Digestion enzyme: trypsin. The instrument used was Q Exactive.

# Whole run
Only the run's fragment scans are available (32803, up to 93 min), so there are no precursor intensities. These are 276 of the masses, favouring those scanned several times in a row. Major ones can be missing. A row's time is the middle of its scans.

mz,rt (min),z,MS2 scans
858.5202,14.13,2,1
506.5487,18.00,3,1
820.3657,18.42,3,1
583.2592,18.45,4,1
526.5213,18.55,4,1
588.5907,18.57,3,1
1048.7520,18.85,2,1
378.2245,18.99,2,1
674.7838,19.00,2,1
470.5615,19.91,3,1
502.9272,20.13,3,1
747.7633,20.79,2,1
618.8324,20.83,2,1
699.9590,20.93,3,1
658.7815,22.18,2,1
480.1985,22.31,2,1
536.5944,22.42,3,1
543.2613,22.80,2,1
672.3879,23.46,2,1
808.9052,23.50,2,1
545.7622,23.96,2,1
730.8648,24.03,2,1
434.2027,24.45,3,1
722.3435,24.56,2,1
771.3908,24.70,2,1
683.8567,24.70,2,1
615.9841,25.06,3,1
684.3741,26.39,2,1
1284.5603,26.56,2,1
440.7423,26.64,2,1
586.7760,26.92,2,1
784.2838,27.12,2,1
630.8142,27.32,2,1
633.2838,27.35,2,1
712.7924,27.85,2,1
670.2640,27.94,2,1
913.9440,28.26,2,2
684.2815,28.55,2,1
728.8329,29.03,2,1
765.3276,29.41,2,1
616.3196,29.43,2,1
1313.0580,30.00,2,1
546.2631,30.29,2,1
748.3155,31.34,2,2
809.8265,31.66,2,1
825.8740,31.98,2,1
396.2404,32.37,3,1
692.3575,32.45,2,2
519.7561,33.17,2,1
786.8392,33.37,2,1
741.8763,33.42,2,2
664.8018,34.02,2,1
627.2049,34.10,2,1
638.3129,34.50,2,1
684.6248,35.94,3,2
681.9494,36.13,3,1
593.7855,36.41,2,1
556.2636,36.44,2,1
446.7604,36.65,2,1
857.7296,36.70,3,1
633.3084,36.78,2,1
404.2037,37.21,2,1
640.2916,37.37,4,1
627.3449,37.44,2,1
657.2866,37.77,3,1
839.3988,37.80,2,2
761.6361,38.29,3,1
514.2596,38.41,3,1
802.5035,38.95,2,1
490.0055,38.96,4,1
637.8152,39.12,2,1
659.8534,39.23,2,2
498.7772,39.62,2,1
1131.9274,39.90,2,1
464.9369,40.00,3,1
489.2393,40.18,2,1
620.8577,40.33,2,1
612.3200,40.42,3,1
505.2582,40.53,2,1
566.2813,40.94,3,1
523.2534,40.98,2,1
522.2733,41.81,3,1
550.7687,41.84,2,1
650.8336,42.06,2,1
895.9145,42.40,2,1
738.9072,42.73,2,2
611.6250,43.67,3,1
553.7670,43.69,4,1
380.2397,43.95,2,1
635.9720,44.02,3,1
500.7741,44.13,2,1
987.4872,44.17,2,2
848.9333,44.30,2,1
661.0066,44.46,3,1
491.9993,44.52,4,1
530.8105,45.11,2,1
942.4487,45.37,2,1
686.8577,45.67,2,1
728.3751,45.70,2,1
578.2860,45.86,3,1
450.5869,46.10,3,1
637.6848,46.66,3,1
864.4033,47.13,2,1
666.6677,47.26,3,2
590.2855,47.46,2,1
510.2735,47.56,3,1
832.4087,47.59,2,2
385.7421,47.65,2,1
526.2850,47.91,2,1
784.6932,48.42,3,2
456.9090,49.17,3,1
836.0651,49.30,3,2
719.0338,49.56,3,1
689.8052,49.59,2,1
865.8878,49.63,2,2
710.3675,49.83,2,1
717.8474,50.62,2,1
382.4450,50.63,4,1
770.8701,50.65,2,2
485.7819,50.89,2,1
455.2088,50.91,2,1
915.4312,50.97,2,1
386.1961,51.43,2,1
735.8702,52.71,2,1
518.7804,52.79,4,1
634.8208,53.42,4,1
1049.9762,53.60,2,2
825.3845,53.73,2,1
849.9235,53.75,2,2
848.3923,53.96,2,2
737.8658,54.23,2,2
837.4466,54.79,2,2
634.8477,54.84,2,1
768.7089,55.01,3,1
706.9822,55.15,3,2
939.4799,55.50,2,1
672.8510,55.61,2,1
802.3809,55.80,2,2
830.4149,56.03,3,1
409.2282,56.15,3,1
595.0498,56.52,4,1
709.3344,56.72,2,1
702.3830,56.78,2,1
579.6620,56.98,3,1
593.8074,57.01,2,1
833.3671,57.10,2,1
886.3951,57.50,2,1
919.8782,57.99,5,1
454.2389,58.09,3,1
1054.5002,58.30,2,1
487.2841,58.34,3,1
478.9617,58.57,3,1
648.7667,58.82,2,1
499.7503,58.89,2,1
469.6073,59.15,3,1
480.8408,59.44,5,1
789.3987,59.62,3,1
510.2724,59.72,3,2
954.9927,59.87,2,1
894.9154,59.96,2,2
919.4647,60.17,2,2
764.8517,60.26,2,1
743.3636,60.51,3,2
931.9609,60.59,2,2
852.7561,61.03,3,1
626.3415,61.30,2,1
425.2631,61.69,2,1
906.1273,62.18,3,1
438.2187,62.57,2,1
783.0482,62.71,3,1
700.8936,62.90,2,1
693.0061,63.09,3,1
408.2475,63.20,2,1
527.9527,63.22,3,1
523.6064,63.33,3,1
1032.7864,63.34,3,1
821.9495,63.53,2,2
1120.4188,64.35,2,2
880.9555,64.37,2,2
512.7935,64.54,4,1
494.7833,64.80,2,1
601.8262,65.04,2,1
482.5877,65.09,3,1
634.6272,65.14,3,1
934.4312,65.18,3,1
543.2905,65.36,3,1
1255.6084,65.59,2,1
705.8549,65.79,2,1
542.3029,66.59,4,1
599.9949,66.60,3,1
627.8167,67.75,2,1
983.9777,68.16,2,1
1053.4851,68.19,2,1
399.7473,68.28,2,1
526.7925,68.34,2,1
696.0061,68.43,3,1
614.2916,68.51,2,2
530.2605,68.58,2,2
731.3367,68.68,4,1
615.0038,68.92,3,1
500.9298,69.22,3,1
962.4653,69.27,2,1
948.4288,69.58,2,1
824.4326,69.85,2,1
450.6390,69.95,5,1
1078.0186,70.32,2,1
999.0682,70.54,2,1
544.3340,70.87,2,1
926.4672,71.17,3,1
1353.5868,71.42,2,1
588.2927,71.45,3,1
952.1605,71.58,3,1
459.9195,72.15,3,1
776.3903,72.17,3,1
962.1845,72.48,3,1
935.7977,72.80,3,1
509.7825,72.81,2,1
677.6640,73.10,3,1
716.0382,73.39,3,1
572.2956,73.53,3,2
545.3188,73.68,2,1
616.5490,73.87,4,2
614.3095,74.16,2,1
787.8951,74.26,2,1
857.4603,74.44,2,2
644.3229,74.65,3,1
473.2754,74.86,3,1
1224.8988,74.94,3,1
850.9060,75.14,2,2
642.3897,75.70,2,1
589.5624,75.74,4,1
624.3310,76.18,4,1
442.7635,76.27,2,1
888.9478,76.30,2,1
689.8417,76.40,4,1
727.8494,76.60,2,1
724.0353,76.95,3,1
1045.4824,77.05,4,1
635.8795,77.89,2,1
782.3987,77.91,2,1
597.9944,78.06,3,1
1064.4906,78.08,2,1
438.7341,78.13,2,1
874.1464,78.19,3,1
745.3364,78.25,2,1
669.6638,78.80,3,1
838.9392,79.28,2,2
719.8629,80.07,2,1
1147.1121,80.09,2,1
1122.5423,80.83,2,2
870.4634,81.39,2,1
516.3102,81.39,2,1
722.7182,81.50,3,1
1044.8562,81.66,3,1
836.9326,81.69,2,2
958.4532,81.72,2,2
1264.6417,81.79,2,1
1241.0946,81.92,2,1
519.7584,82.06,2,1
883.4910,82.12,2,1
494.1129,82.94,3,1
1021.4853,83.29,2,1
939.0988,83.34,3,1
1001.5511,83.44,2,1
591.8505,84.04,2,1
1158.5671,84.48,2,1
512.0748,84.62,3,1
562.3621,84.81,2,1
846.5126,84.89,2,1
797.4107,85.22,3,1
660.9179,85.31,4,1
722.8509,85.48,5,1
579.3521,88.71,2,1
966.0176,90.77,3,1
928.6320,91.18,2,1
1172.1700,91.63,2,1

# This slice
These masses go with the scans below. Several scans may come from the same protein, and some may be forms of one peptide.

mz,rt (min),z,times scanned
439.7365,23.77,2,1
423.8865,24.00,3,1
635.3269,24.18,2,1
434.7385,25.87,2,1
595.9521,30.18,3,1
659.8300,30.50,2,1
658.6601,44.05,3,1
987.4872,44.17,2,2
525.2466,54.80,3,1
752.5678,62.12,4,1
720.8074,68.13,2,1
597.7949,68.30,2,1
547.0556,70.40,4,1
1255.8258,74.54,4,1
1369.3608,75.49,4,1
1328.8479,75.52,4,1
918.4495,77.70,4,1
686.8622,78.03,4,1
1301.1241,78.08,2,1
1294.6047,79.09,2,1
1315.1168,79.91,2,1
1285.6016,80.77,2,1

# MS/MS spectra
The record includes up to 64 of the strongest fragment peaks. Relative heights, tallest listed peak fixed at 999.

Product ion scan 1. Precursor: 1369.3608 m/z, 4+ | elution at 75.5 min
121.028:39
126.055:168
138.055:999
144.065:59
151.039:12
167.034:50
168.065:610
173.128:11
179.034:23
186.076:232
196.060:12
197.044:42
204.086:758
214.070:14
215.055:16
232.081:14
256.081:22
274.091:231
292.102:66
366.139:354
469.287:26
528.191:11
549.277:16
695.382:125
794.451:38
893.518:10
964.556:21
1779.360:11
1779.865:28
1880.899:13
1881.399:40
Possible sequences: no confident match

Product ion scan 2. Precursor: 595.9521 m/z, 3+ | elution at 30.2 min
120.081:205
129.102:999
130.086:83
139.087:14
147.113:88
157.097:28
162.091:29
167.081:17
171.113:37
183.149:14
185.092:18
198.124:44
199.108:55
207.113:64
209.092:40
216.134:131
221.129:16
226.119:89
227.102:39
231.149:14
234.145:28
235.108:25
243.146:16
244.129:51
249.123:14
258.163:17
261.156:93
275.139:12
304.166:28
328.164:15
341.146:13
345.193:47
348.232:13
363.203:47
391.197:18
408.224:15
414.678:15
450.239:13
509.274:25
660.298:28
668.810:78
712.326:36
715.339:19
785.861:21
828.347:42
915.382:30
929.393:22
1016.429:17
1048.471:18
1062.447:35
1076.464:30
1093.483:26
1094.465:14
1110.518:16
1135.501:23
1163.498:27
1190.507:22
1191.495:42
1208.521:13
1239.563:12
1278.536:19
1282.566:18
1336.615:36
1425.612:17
Possible sequences: {"SKFSPENTRDDTFNK": 0.99}
Peak labels:
120.081  imm(F)
129.102  y1-H2O
130.086  y1-NH3
147.113  y1
198.124  b2-H2O
199.108  b2-NH3
216.134  b2
243.146  y2-H2O
244.129  y2-NH3
261.156  y2
341.146  int. PEN
345.193  b3-H2O
363.203  b3
391.197  y3-NH3
408.224  y3
450.239  b4
509.274  y4
660.298  y11-NH3++
668.810  y11++
712.326  y12++
785.861  y13++
1093.483  y9-NH3
1110.518  y9
1239.563  y10
1336.615  y11

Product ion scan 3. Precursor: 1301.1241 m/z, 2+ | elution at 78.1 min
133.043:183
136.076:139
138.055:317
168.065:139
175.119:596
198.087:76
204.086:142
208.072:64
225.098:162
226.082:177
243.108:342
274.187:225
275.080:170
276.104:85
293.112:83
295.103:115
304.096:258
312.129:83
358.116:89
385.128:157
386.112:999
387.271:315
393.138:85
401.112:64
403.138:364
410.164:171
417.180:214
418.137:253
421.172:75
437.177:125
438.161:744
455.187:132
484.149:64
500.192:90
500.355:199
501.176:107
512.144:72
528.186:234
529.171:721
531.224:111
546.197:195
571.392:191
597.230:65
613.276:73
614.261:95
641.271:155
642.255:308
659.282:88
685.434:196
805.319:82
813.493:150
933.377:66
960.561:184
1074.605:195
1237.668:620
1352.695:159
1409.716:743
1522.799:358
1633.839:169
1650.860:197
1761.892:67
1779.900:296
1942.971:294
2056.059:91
Possible sequences: {"QNC[Carbamidomethyl]E[Methyl]LYEQLGDYNFQNALLVR": 0.90}
Peak labels:
133.043  imm(C(cam))
136.076  imm(Y)
175.119  y1
225.098  b2-H2O
226.082  b2-NH3
243.108  b2
274.187  y2
275.080  int. NC[Carbamidomethyl]
293.112  int. YE
304.096  int. C[Carbamidomethyl]E[Methyl]
385.128  b3-H2O
386.112  b3-NH3
387.271  y3
393.138  int. DYN
403.138  b3
417.180  int. C[Carbamidomethyl]E[Methyl]L
418.137  int. NC[Carbamidomethyl]E[Methyl]
421.172  int. YEQ
500.355  y4
528.186  b4-H2O
529.171  b4-NH3
531.224  int. NC[Carbamidomethyl]E[Methyl]L
546.197  b4
571.392  y5
641.271  b5-H2O
642.255  b5-NH3
659.282  b5
685.434  y6
805.319  b6-NH3
813.493  y7
933.377  b7-H2O
960.561  y8
1074.605  y9
1237.668  y10
1352.695  y11
1409.716  y12
1522.799  y13
1633.839  y14-NH3
1650.860  y14
1761.892  y15-H2O
1779.900  y15
1942.971  y16
2056.059  y17

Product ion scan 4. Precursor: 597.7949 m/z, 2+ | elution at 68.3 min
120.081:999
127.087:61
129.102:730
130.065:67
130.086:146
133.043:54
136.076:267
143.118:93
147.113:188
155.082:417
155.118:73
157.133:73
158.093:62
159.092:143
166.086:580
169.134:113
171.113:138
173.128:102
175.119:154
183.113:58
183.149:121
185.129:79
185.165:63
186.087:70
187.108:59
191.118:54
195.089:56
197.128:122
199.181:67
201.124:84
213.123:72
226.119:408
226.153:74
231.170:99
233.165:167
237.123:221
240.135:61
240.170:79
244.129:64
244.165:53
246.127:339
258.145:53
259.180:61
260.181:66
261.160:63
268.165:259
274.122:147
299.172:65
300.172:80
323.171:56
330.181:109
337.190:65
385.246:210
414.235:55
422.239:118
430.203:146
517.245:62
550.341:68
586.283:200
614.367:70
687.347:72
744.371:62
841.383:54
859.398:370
Possible sequences: {"C[Carbamidomethyl]LKDGLGDVAF": 0.99}
Peak labels:
120.081  imm(F)
133.043  a1
166.086  y1
237.123  y2
246.127  a2
274.122  b2
414.235  int. LKDG
430.203  b8++
517.245  b4
687.347  b6
744.371  b7
841.383  b8-H2O
859.398  b8

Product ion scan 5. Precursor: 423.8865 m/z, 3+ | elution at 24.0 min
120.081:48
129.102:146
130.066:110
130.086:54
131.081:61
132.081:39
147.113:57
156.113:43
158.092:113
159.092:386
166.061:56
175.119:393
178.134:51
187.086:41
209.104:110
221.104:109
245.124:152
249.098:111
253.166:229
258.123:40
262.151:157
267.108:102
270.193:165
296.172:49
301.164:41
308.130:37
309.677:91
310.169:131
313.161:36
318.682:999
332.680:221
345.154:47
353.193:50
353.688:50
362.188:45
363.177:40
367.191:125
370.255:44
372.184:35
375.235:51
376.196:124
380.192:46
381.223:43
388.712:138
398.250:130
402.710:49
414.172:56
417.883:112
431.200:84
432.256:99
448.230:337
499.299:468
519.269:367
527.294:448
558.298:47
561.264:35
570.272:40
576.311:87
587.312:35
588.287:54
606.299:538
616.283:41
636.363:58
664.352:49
Possible sequences: {"LRQEHSAWSR": 0.99}
Peak labels:
158.092  y1-NH3
159.092  imm(W)
175.119  y1
245.124  y2-NH3
253.166  b2-NH3
258.123  int. AW
262.151  y2
270.193  b2
332.680  b5++
345.154  int. SAW
363.177  y6-H2O++
367.191  b6-H2O++
370.255  a3
372.184  y6++
376.196  b6++
381.223  b3-NH3
398.250  b3
402.710  b7-H2O++
417.883  precursor-H2O+++
431.200  y3-NH3
448.230  y3
499.299  a4
519.269  y4
527.294  b4
570.272  y9-NH3++
588.287  y5-H2O
606.299  y5
664.352  b5
Apparently also in the isolation window: EHLNDSGSGSLR, 3+, precursor 424.54. Ions: b2 267.108, y3 375.235, b3 380.192, y4 432.256, y6 576.311

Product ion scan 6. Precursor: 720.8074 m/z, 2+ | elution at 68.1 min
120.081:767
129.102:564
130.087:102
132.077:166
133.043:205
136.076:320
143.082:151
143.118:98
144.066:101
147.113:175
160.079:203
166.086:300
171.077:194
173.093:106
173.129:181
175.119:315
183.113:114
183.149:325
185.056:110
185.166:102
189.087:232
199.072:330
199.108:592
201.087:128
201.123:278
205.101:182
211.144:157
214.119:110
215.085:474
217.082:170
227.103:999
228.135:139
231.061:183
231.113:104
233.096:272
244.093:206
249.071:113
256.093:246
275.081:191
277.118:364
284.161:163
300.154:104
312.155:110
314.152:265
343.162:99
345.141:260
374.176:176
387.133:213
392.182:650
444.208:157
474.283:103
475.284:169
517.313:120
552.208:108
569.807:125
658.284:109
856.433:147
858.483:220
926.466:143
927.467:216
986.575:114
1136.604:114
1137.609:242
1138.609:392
Possible sequences: {"MTVTDQVNC[Carbamidomethyl]PEF": 0.90}
Peak labels:
120.081  imm(F)
133.043  imm(C(cam))
166.086  y1
205.101  a2
215.085  b2-H2O
233.096  b2
277.118  y2-H2O
314.152  b3-H2O
343.162  int. DQV
345.141  int. TDQ
374.176  y3-H2O
387.133  int. C[Carbamidomethyl]PE
392.182  y3
552.208  y4
658.284  b6-H2O
Apparently also in the isolation window: DTGLGMNEEDLKNNLGTIAR, 3+, precursor 721.02. Ions: y1 175.119, b2 217.082, b5 444.208, y5 517.313, y8 858.483, y9 986.575

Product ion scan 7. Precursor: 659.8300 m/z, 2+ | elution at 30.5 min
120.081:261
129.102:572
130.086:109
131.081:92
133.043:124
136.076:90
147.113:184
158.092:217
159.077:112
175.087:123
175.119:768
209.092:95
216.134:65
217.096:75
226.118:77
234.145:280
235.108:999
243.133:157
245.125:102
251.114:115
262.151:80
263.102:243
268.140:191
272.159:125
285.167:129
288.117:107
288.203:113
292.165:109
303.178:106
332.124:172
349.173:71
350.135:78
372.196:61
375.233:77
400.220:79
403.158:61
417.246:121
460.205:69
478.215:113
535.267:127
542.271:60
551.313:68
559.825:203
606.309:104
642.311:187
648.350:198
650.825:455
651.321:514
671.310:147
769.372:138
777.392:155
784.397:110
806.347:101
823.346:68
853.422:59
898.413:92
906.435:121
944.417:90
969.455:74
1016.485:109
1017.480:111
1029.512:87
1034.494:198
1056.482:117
Possible sequences: {"QRQEELC[Carbamidomethyl]LSR": 0.99}
Peak labels:
133.043  imm(C(cam))
158.092  y1-NH3
175.119  y1
245.125  y2-NH3
262.151  y2
268.140  b2-NH3
285.167  b2
375.233  y3
535.267  y4
542.271  b4
648.350  y5
650.825  precursor-H2O++
651.321  precursor-NH3++
671.310  b5
777.392  y6
784.397  b6
906.435  y7
944.417  b7
1016.485  y8-H2O
1017.480  y8-H2O iso1
1034.494  y8
Apparently also in the isolation window: DFSAEYKEDSK, 2+, precursor 659.79. Ions: y1 147.113, y2 234.145, b2 263.102, y3 349.173, b3 350.135, y4 478.215, y5 606.309, y6 769.372, y7 898.413, y8 969.455, y9 1056.482

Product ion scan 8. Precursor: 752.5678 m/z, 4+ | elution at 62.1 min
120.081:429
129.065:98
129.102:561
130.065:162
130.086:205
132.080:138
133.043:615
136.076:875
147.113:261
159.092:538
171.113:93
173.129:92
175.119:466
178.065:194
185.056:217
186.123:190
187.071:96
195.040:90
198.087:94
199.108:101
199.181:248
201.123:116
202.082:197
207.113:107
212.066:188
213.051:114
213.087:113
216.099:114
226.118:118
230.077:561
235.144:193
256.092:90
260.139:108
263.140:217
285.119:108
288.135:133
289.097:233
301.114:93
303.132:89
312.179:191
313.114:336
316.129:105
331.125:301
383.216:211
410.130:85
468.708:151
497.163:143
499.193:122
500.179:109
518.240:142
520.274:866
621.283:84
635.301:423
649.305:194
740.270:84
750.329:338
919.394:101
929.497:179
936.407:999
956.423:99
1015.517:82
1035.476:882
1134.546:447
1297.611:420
Possible sequences: {"DNTWENSAC[Carbamidomethyl]QGDSGSVYVVWDDHAHR at M+2": 0.75, "DNTWEN[Deamidated]SAC[Carbamidomethyl]QGDSGSVYVVWDDHAHR at M+1": 0.10}
The extra dalton could be deamidation or an isotope peak.
Peak labels (best match):
133.043  imm(C(cam))
136.076  imm(Y)
159.092  imm(W)
175.119  y1
198.087  int. NT-H2O
202.082  a2
212.066  b2-H2O
213.051  b2-NH3
216.099  int. NT
230.077  b2
235.144  int. VY-CO
260.139  int. TW-CO
263.140  int. VY
288.135  int. TW
289.097  int. C[Carbamidomethyl]Q
301.114  int. QGD
303.132  a3
312.179  y2
313.114  b3-H2O
316.129  int. WE
331.125  b3
383.216  y3
468.708  y7++
499.193  b4-H2O
500.179  b4-NH3
518.240  y8++
520.274  y4
635.301  y5
649.305  y10++
750.329  y6
936.407  y7
1035.476  y8
1134.546  y9
1297.611  y10

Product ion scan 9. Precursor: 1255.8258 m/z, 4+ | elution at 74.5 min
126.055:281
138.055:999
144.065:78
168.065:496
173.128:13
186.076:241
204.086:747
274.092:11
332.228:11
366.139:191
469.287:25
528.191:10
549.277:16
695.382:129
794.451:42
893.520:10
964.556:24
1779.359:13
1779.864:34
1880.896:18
Possible sequences: unknown

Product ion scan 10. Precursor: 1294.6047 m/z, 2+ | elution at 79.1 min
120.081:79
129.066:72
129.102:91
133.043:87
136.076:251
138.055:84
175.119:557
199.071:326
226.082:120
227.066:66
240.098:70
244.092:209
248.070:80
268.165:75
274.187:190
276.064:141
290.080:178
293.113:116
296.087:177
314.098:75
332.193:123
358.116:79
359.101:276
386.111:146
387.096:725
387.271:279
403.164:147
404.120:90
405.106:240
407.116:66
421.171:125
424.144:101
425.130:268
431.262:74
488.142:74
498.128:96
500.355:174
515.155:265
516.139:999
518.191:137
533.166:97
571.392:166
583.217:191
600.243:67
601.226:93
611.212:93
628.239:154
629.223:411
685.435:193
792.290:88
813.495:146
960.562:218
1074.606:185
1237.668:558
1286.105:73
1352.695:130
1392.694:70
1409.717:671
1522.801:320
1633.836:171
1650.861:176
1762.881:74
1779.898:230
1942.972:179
Compared with scan 3, the neutral mass is about 13.04 Da lighter. The peaks in common include scan 3's y9, y10, y11, y12, y13, y14, y15 and y16. Shifted by that mass: scan 3's b4 to 533.166.
Possible sequences: {"QN[Deamidated]C[Carbamidomethyl]ELYEQLGDYNFQNALLVR": 0.98}
Peak labels:
120.081  imm(F)
133.043  imm(C(cam))
136.076  imm(Y)
175.119  y1
226.082  b2-H2O
227.066  b2-NH3
244.092  b2
248.070  int. N[Deamidated]C[Carbamidomethyl]-CO
274.187  y2
276.064  int. N[Deamidated]C[Carbamidomethyl]
290.080  int. C[Carbamidomethyl]E
293.113  int. YE
386.111  b3-H2O
387.096  b3-NH3
387.271  y3
403.164  int. C[Carbamidomethyl]EL
404.120  b3
405.106  int. N[Deamidated]C[Carbamidomethyl]E
421.171  int. YEQ
500.355  y4
515.155  b4-H2O
516.139  b4-NH3
518.191  int. N[Deamidated]C[Carbamidomethyl]EL
533.166  b4
571.392  y5
628.239  b5-H2O
629.223  b5-NH3
685.435  y6
792.290  b6-NH3
813.495  y7
960.562  y8
1074.606  y9
1237.668  y10
1286.105  precursor-NH3++
1352.695  y11
1392.694  y12-NH3
1409.717  y12
1522.801  y13
1633.836  y14-NH3
1650.861  y14
1762.881  y15-NH3
1779.898  y15
1942.972  y16

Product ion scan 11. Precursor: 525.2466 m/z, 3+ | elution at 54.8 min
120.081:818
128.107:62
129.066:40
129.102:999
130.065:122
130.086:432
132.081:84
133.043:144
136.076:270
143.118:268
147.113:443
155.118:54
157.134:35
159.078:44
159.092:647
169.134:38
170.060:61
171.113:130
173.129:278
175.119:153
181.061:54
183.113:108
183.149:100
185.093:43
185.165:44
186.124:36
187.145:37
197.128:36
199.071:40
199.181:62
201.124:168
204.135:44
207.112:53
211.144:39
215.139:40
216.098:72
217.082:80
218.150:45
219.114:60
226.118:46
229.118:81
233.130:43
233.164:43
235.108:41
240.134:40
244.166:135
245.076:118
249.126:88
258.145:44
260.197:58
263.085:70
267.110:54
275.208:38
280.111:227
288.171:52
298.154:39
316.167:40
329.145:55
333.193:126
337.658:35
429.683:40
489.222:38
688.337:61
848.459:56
Possible sequences: {"C[Carbamidomethyl]FKEHSSFAFWK": 0.60}
Peak labels:
120.081  imm(F)
129.102  y1-H2O
130.086  y1-NH3
133.043  a1
147.113  y1
159.092  imm(W)
280.111  a2
316.167  y2-NH3
333.193  y2
429.683  b7-H2O++

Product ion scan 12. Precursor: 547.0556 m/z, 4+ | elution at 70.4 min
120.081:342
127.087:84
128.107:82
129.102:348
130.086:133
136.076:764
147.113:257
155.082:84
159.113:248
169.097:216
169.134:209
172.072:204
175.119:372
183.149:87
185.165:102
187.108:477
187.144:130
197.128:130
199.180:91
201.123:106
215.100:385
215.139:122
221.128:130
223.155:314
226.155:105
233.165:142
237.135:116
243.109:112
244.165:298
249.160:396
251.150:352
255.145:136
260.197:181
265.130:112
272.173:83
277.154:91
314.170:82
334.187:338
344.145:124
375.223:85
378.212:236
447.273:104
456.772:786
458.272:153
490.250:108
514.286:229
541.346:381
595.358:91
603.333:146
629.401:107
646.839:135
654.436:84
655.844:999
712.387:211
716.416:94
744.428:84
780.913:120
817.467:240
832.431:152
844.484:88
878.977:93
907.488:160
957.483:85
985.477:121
Possible sequences: {"GGGALLGDRWILTAAHTIHPK at M+1": 0.75}
Peak labels:
129.102  y1-H2O
130.086  y1-NH3
147.113  y1
172.072  b3
226.155  y2-H2O
243.109  b4
244.165  y2
595.358  y5

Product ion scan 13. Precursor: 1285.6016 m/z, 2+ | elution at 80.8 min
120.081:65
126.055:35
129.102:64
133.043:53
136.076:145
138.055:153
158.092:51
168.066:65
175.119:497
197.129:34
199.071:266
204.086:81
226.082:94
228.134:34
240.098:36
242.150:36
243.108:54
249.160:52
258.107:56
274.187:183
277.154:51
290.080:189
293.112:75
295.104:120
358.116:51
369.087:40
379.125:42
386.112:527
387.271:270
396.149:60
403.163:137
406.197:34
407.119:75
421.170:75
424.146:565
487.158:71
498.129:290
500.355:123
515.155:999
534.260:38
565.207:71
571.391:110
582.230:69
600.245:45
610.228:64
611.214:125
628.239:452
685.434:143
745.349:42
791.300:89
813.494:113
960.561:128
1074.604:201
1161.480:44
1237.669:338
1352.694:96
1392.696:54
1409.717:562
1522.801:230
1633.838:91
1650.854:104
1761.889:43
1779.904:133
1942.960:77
Against scan 10, this peptide measures about 18.01 Da lighter. Recurring here: scan 10's y9, y10, y11, y12, y13, y14, y15 and y16. Moved by the same mass: scan 10's b2 to 226.082, b3 to 386.112, b4 to 515.155.
Possible sequences: {"[Gln->pyro-Glu]-QNC[Carbamidomethyl]ELYEQLGDYNFQNALLVR": 0.99}
Peak labels:
120.081  imm(F)
133.043  imm(C(cam))
136.076  imm(Y)
158.092  y1-NH3
175.119  y1
226.082  b2
240.098  int. EQ-H2O
242.150  int. QL
243.108  int. QN
249.160  int. LY-CO
258.107  int. EQ
274.187  y2
277.154  int. LY
290.080  int. C[Carbamidomethyl]E
293.112  int. YE
358.116  a3
369.087  b3-NH3
386.112  b3
387.271  y3
403.163  int. C[Carbamidomethyl]EL
406.197  int. ELY
421.170  int. YEQ
487.158  a4
498.129  b4-NH3
500.355  y4
515.155  b4
571.391  y5
600.245  a5
610.228  b5-H2O
611.214  b5-NH3
628.239  b5
685.434  y6
791.300  b6
813.494  y7
960.561  y8
1074.604  y9
1161.480  b9
1237.669  y10
1352.694  y11
1392.696  y12-NH3
1409.717  y12
1522.801  y13
1633.838  y14-NH3
1650.854  y14
1761.889  y15-H2O
1779.904  y15
1942.960  y16

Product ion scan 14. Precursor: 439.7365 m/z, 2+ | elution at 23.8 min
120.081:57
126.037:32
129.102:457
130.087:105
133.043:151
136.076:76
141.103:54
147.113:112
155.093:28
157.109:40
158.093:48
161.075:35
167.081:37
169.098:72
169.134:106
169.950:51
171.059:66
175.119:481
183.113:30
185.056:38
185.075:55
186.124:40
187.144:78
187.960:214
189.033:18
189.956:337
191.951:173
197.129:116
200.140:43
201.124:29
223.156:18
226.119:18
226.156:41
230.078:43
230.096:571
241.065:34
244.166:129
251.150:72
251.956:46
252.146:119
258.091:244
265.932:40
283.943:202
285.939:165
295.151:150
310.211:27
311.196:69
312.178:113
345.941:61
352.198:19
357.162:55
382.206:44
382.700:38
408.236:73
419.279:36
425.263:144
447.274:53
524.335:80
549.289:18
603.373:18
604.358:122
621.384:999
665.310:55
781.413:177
Possible sequences: {"PC[Carbamidomethyl]PVIHR": 0.99}
Peak labels:
133.043  imm(C(cam))
157.109  y1-H2O
158.093  y1-NH3
169.134  int. PV-CO
175.119  y1
197.129  int. PV
223.156  int. IH-CO
230.096  a2
251.150  int. IH
258.091  b2
295.151  y2-NH3
310.211  int. PVI
311.196  y5++
312.178  y2
357.162  int. C[Carbamidomethyl]PV
382.700  y6-NH3++
408.236  y3-NH3
425.263  y3
447.274  int. PVIH
524.335  y4
549.289  b5-H2O
604.358  y5-NH3
621.384  y5
781.413  y6

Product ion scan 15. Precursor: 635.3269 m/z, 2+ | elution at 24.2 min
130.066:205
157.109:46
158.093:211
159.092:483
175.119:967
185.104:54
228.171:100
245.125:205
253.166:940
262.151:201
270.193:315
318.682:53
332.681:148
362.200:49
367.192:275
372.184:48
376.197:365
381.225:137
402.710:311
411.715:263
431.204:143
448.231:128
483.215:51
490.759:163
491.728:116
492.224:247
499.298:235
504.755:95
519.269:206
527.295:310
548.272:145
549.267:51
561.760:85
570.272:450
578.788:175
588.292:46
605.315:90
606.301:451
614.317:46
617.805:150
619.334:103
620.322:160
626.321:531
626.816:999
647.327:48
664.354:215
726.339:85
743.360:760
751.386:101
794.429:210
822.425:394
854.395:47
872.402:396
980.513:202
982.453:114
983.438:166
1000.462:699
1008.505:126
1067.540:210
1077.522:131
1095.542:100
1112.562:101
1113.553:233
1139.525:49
Same neutral mass as scan 5, in a different charge state and at about the same time. Recurring here: that scan's b5++, b6++, y1, y2, y3, y4, y5 and y6++.
Possible sequences: {"LRQEHSAWSR": 0.99}
Peak labels:
157.109  y1-H2O
158.093  y1-NH3
159.092  imm(W)
175.119  y1
245.125  y2-NH3
253.166  b2-NH3
262.151  y2
270.193  b2
332.681  b5++
367.192  b6-H2O++
372.184  y6++
376.197  b6++
381.225  b3-NH3
402.710  b7-H2O++
411.715  b7++
431.204  y3-NH3
448.231  y3
491.728  y8-H2O++
492.224  y8-NH3++
499.298  a4
504.755  b8++
519.269  y4
527.295  b4
548.272  b9++
570.272  y9-NH3++
578.788  y9++
588.292  y5-H2O
606.301  y5
626.321  precursor-H2O++
626.816  precursor-NH3++
647.327  b5-NH3
664.354  b5
726.339  y6-NH3
743.360  y6
751.386  b6
794.429  a7
822.425  b7
854.395  y7-H2O
872.402  y7
980.513  a8
982.453  y8-H2O
983.438  y8-NH3
1000.462  y8
1008.505  b8
1067.540  a9
1077.522  b9-H2O
1095.542  b9

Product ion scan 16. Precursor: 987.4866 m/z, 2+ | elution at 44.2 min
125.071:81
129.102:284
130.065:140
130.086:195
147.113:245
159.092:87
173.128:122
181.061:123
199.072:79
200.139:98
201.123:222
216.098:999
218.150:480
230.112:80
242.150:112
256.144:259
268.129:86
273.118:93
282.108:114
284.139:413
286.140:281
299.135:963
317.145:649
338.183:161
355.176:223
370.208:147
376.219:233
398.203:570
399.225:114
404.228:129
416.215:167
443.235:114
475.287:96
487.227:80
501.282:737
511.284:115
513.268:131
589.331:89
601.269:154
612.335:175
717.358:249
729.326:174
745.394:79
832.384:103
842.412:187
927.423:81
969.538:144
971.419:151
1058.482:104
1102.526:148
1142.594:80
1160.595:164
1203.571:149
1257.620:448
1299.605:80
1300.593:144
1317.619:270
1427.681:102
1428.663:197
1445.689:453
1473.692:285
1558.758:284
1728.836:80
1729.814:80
Possible sequences: {"SQTVLQNTGGRN[Deamidated]SEPWAK": 0.99}
Peak labels:
129.102  y1-H2O
130.086  y1-NH3
147.113  y1
159.092  imm(W)
199.072  b2-NH3
200.139  y2-H2O
201.123  y2-NH3
216.098  b2
218.150  y2
230.112  int. QT
242.150  int. LQ
256.144  int. PW-CO
273.118  int. NTG
284.139  int. PW
299.135  b3-H2O
317.145  b3
355.176  int. PWA
398.203  b4-H2O
404.228  y3
416.215  b4
501.282  y4
511.284  b5-H2O
717.358  y6
832.384  y7
1102.526  y10
1142.594  b11
1203.571  y11
1257.620  b12
1299.605  y12-H2O
1300.593  y12-NH3
1317.619  y12
1445.689  y13
1473.692  b14
1558.758  y14

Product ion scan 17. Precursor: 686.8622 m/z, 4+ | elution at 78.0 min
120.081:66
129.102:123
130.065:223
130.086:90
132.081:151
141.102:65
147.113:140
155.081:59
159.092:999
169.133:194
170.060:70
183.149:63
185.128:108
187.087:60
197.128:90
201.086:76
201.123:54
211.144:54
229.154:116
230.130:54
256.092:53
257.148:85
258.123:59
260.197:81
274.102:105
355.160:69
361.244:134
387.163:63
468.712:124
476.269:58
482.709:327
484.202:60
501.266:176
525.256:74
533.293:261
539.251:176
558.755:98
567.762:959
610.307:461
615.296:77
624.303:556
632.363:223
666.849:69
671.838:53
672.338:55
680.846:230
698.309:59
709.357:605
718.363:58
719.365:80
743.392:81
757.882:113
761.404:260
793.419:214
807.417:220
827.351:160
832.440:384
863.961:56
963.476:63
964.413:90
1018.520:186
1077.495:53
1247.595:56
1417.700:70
Possible sequences: {"ERGPEEEHLGLLGPVIWAEVGDTIK": 0.99}
Peak labels:
129.102  y1-H2O
130.086  y1-NH3
147.113  y1
155.081  int. GP
159.092  imm(W)
169.133  int. PV-CO
197.128  int. PV
201.086  int. AE
230.130  int. WA-CO
256.092  int. GDT-H2O
258.123  int. WA
260.197  y2
274.102  int. GDT
361.244  y3
387.163  int. WAE
476.269  y4
482.709  b8++
533.293  y5
539.251  b9++
558.755  b10-H2O++
567.762  b10++
615.296  b11-H2O++
624.303  b11++
632.363  y6
671.838  b12-H2O++
672.338  b12-NH3++
680.846  b12++
698.309  b6
709.357  b13++
743.392  y7-H2O
757.882  b14++
761.404  y7
807.417  b15++
827.351  b7
832.440  y8
863.961  b16++
964.413  b8
1018.520  y9
1077.495  b9
1247.595  b11
1417.700  b13

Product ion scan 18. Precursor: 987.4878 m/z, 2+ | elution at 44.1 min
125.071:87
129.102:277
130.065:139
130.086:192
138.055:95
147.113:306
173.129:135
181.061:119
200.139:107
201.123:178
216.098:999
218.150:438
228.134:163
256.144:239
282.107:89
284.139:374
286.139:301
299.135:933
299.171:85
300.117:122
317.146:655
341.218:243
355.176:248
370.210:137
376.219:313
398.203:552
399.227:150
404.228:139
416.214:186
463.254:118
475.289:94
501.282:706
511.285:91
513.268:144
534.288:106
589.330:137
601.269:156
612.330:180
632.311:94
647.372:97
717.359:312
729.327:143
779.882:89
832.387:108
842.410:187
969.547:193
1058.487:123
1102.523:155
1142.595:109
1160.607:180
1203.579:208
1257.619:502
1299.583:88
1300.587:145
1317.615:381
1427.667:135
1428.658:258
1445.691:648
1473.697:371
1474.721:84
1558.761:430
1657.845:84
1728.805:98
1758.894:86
Same precursor as scan 16 and at about the same time. Shared peaks include scan 16's y4, y6, y7, y10, y11, y12, y13 and y14.
Possible sequences: {"SQTVLQNTGGRN[Deamidated]SEPWAK": 0.99}
Peak labels:
129.102  y1-H2O
130.086  y1-NH3
147.113  y1
200.139  y2-H2O
201.123  y2-NH3
216.098  b2
218.150  y2
256.144  int. PW-CO
284.139  int. PW
299.135  b3-H2O
300.117  b3-NH3
317.146  b3
341.218  int. VLQ
355.176  int. PWA
398.203  b4-H2O
404.228  y3
416.214  b4
501.282  y4
511.285  b5-H2O
717.359  y6
779.882  y14++
832.387  y7
1102.523  y10
1142.595  b11
1203.579  y11
1257.619  b12
1300.587  y12-NH3
1317.615  y12
1427.667  y13-H2O
1428.658  y13-NH3
1445.691  y13
1473.697  b14
1558.761  y14
1657.845  y15
1758.894  y16

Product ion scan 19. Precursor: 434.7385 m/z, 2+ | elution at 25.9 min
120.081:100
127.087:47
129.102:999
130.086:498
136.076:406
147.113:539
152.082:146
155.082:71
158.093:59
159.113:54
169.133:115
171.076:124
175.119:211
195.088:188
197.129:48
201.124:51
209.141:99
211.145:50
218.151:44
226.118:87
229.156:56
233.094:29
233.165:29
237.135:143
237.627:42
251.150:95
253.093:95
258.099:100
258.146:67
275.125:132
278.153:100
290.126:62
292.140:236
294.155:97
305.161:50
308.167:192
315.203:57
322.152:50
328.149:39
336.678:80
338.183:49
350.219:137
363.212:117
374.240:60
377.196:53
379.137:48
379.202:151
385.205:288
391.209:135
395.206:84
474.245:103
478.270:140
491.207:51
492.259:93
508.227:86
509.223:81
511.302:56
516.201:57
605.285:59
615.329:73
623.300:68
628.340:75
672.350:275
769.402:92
Possible sequences: {"VPGHVTMK": 0.99}
Peak labels:
129.102  y1-H2O
130.086  y1-NH3
147.113  y1
169.133  a2
197.129  b2
278.153  y2
292.140  int. PGH
294.155  int. GHV
308.167  y5++
336.678  y6++
338.183  int. HVT
363.212  a4
379.202  y3
385.205  y7++
391.209  b4
395.206  int. GHVT
478.270  y4
492.259  int. PGHVT
615.329  y5
623.300  int. PGHVTM
672.350  y6
769.402  y7

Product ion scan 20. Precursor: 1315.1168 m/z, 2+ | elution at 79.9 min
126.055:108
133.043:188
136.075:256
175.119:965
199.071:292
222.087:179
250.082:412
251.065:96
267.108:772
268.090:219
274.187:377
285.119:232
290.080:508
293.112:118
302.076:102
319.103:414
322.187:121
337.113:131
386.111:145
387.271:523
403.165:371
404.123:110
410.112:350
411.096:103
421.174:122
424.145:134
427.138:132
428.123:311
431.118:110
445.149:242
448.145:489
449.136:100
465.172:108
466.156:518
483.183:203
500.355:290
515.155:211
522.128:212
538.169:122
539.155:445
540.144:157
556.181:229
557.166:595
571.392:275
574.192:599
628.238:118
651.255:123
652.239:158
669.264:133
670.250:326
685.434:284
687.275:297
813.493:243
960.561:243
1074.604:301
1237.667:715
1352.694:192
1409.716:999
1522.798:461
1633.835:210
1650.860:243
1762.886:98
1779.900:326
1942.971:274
Possible sequences: no confident match

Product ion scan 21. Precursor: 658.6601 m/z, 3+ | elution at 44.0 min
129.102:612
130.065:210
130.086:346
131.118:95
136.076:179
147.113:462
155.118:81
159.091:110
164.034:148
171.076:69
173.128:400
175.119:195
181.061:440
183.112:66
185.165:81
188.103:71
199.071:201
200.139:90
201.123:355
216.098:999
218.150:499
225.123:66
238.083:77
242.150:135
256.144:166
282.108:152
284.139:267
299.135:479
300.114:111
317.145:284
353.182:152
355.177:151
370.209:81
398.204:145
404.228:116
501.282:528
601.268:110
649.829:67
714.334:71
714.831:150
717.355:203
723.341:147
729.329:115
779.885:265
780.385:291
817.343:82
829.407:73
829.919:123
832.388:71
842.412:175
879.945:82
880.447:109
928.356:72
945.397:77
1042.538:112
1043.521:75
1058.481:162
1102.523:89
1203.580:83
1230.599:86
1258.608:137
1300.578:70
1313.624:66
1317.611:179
The same neutral mass as scan 16, in a different charge state and at about the same time. Recurring here: scan 16's y2, y3, y4, y6, y7, y10, y11 and y12.
Possible sequences: {"SQTVLQNTGGRN[Deamidated]SEPWAK": 0.98}
Peak labels:
129.102  y1-H2O
130.086  y1-NH3
147.113  y1
159.091  imm(W)
188.103  a2
199.071  b2-NH3
200.139  y2-H2O
201.123  y2-NH3
216.098  b2
218.150  y2
242.150  int. LQ
256.144  int. PW-CO
284.139  int. PW
299.135  b3-H2O
300.114  b3-NH3
317.145  b3
355.177  int. PWA
398.204  b4-H2O
404.228  y3
501.282  y4
714.334  y13-H2O++
714.831  y13-NH3++
717.355  y6
723.341  y13++
779.885  y14++
780.385  y14++ iso1
829.407  y15++
832.388  y7
879.945  y16++
880.447  y16++ iso1
1102.523  y10
1203.580  y11
1300.578  y12-NH3
1317.611  y12

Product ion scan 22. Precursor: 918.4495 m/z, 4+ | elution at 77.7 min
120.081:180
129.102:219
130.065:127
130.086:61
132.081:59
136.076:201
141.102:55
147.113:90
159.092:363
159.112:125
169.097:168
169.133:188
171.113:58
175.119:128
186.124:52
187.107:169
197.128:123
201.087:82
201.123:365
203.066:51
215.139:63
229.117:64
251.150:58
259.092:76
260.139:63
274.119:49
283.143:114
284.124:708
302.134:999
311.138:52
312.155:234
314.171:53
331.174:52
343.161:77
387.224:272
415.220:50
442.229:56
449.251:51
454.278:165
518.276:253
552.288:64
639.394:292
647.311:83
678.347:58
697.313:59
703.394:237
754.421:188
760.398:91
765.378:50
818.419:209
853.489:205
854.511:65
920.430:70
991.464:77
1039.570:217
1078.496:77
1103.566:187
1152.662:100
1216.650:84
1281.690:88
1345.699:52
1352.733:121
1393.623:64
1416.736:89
Possible sequences: {"VSDIPVDPTHLC[Carbamidomethyl]ASWESSTGIAELWVDGKPM[Oxidation]VR at M+2": 0.90}
Peak labels:
159.092  imm(W)
159.112  a2
169.097  b2-H2O
169.133  int. PV-CO
171.113  int. GI
175.119  y1
186.124  int. GK
187.107  b2
197.128  int. PV
201.087  int. AE
201.123  int. DI-CO
203.066  int. SD
229.117  int. DI
251.150  int. HL
274.119  int. SW
284.124  b3-H2O
302.134  b3
312.155  int. PVD
314.171  int. IAE
387.224  a4
415.220  b4
449.251  int. PTHL
454.278  y4-CH4SO
518.276  y4
552.288  y9++
639.394  y6-CH4SO
647.311  int. PVDPTH
703.394  y6
754.421  y7-CH4SO
818.419  y7
853.489  y8-CH4SO
1039.570  y9-CH4SO
1103.566  y9
1216.650  y10
1281.690  y11-CH4SO
1345.699  y11
1352.733  y12-CH4SO
1416.736  y12

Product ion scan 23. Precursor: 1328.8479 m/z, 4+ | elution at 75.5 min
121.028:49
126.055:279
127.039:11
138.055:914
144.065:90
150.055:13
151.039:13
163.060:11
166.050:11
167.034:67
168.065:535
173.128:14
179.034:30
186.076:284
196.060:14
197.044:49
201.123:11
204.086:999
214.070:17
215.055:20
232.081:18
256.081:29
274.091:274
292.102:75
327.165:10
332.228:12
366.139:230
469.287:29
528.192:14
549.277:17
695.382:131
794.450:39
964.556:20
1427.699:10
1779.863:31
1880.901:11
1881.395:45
Possible sequences: none found

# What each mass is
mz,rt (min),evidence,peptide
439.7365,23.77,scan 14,PC[Carbamidomethyl]PVIHR
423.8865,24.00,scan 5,LRQEHSAWSR
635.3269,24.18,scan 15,LRQEHSAWSR
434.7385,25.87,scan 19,VPGHVTMK
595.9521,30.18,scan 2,SKFSPENTRDDTFNK
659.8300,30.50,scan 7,QRQEELC[Carbamidomethyl]LSR
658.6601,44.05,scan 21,SQTVLQNTGGRN[Deamidated]SEPWAK
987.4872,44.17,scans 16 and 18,SQTVLQNTGGRN[Deamidated]SEPWAK
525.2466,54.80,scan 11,C[Carbamidomethyl]FKEHSSFAFWK (uncertain)
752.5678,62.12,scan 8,DNTWENSAC[Carbamidomethyl]QGDSGSVYVVWDDHAHR at M+2 (uncertain)
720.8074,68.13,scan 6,MTVTDQVNC[Carbamidomethyl]PEF
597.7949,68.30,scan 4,C[Carbamidomethyl]LKDGLGDVAF
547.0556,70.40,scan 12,GGGALLGDRWILTAAHTIHPK at M+1 (uncertain)
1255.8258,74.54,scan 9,unlabelled
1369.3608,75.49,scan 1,unlabelled
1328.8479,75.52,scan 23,unlabelled
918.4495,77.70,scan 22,VSDIPVDPTHLC[Carbamidomethyl]ASWESSTGIAELWVDGKPM[Oxidation]VR at M+2
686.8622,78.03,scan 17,ERGPEEEHLGLLGPVIWAEVGDTIK
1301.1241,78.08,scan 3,QNC[Carbamidomethyl]E[Methyl]LYEQLGDYNFQNALLVR
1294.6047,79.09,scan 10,QN[Deamidated]C[Carbamidomethyl]ELYEQLGDYNFQNALLVR
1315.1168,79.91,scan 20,unlabelled
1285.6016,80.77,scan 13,[Gln->pyro-Glu]-QNC[Carbamidomethyl]ELYEQLGDYNFQNALLVR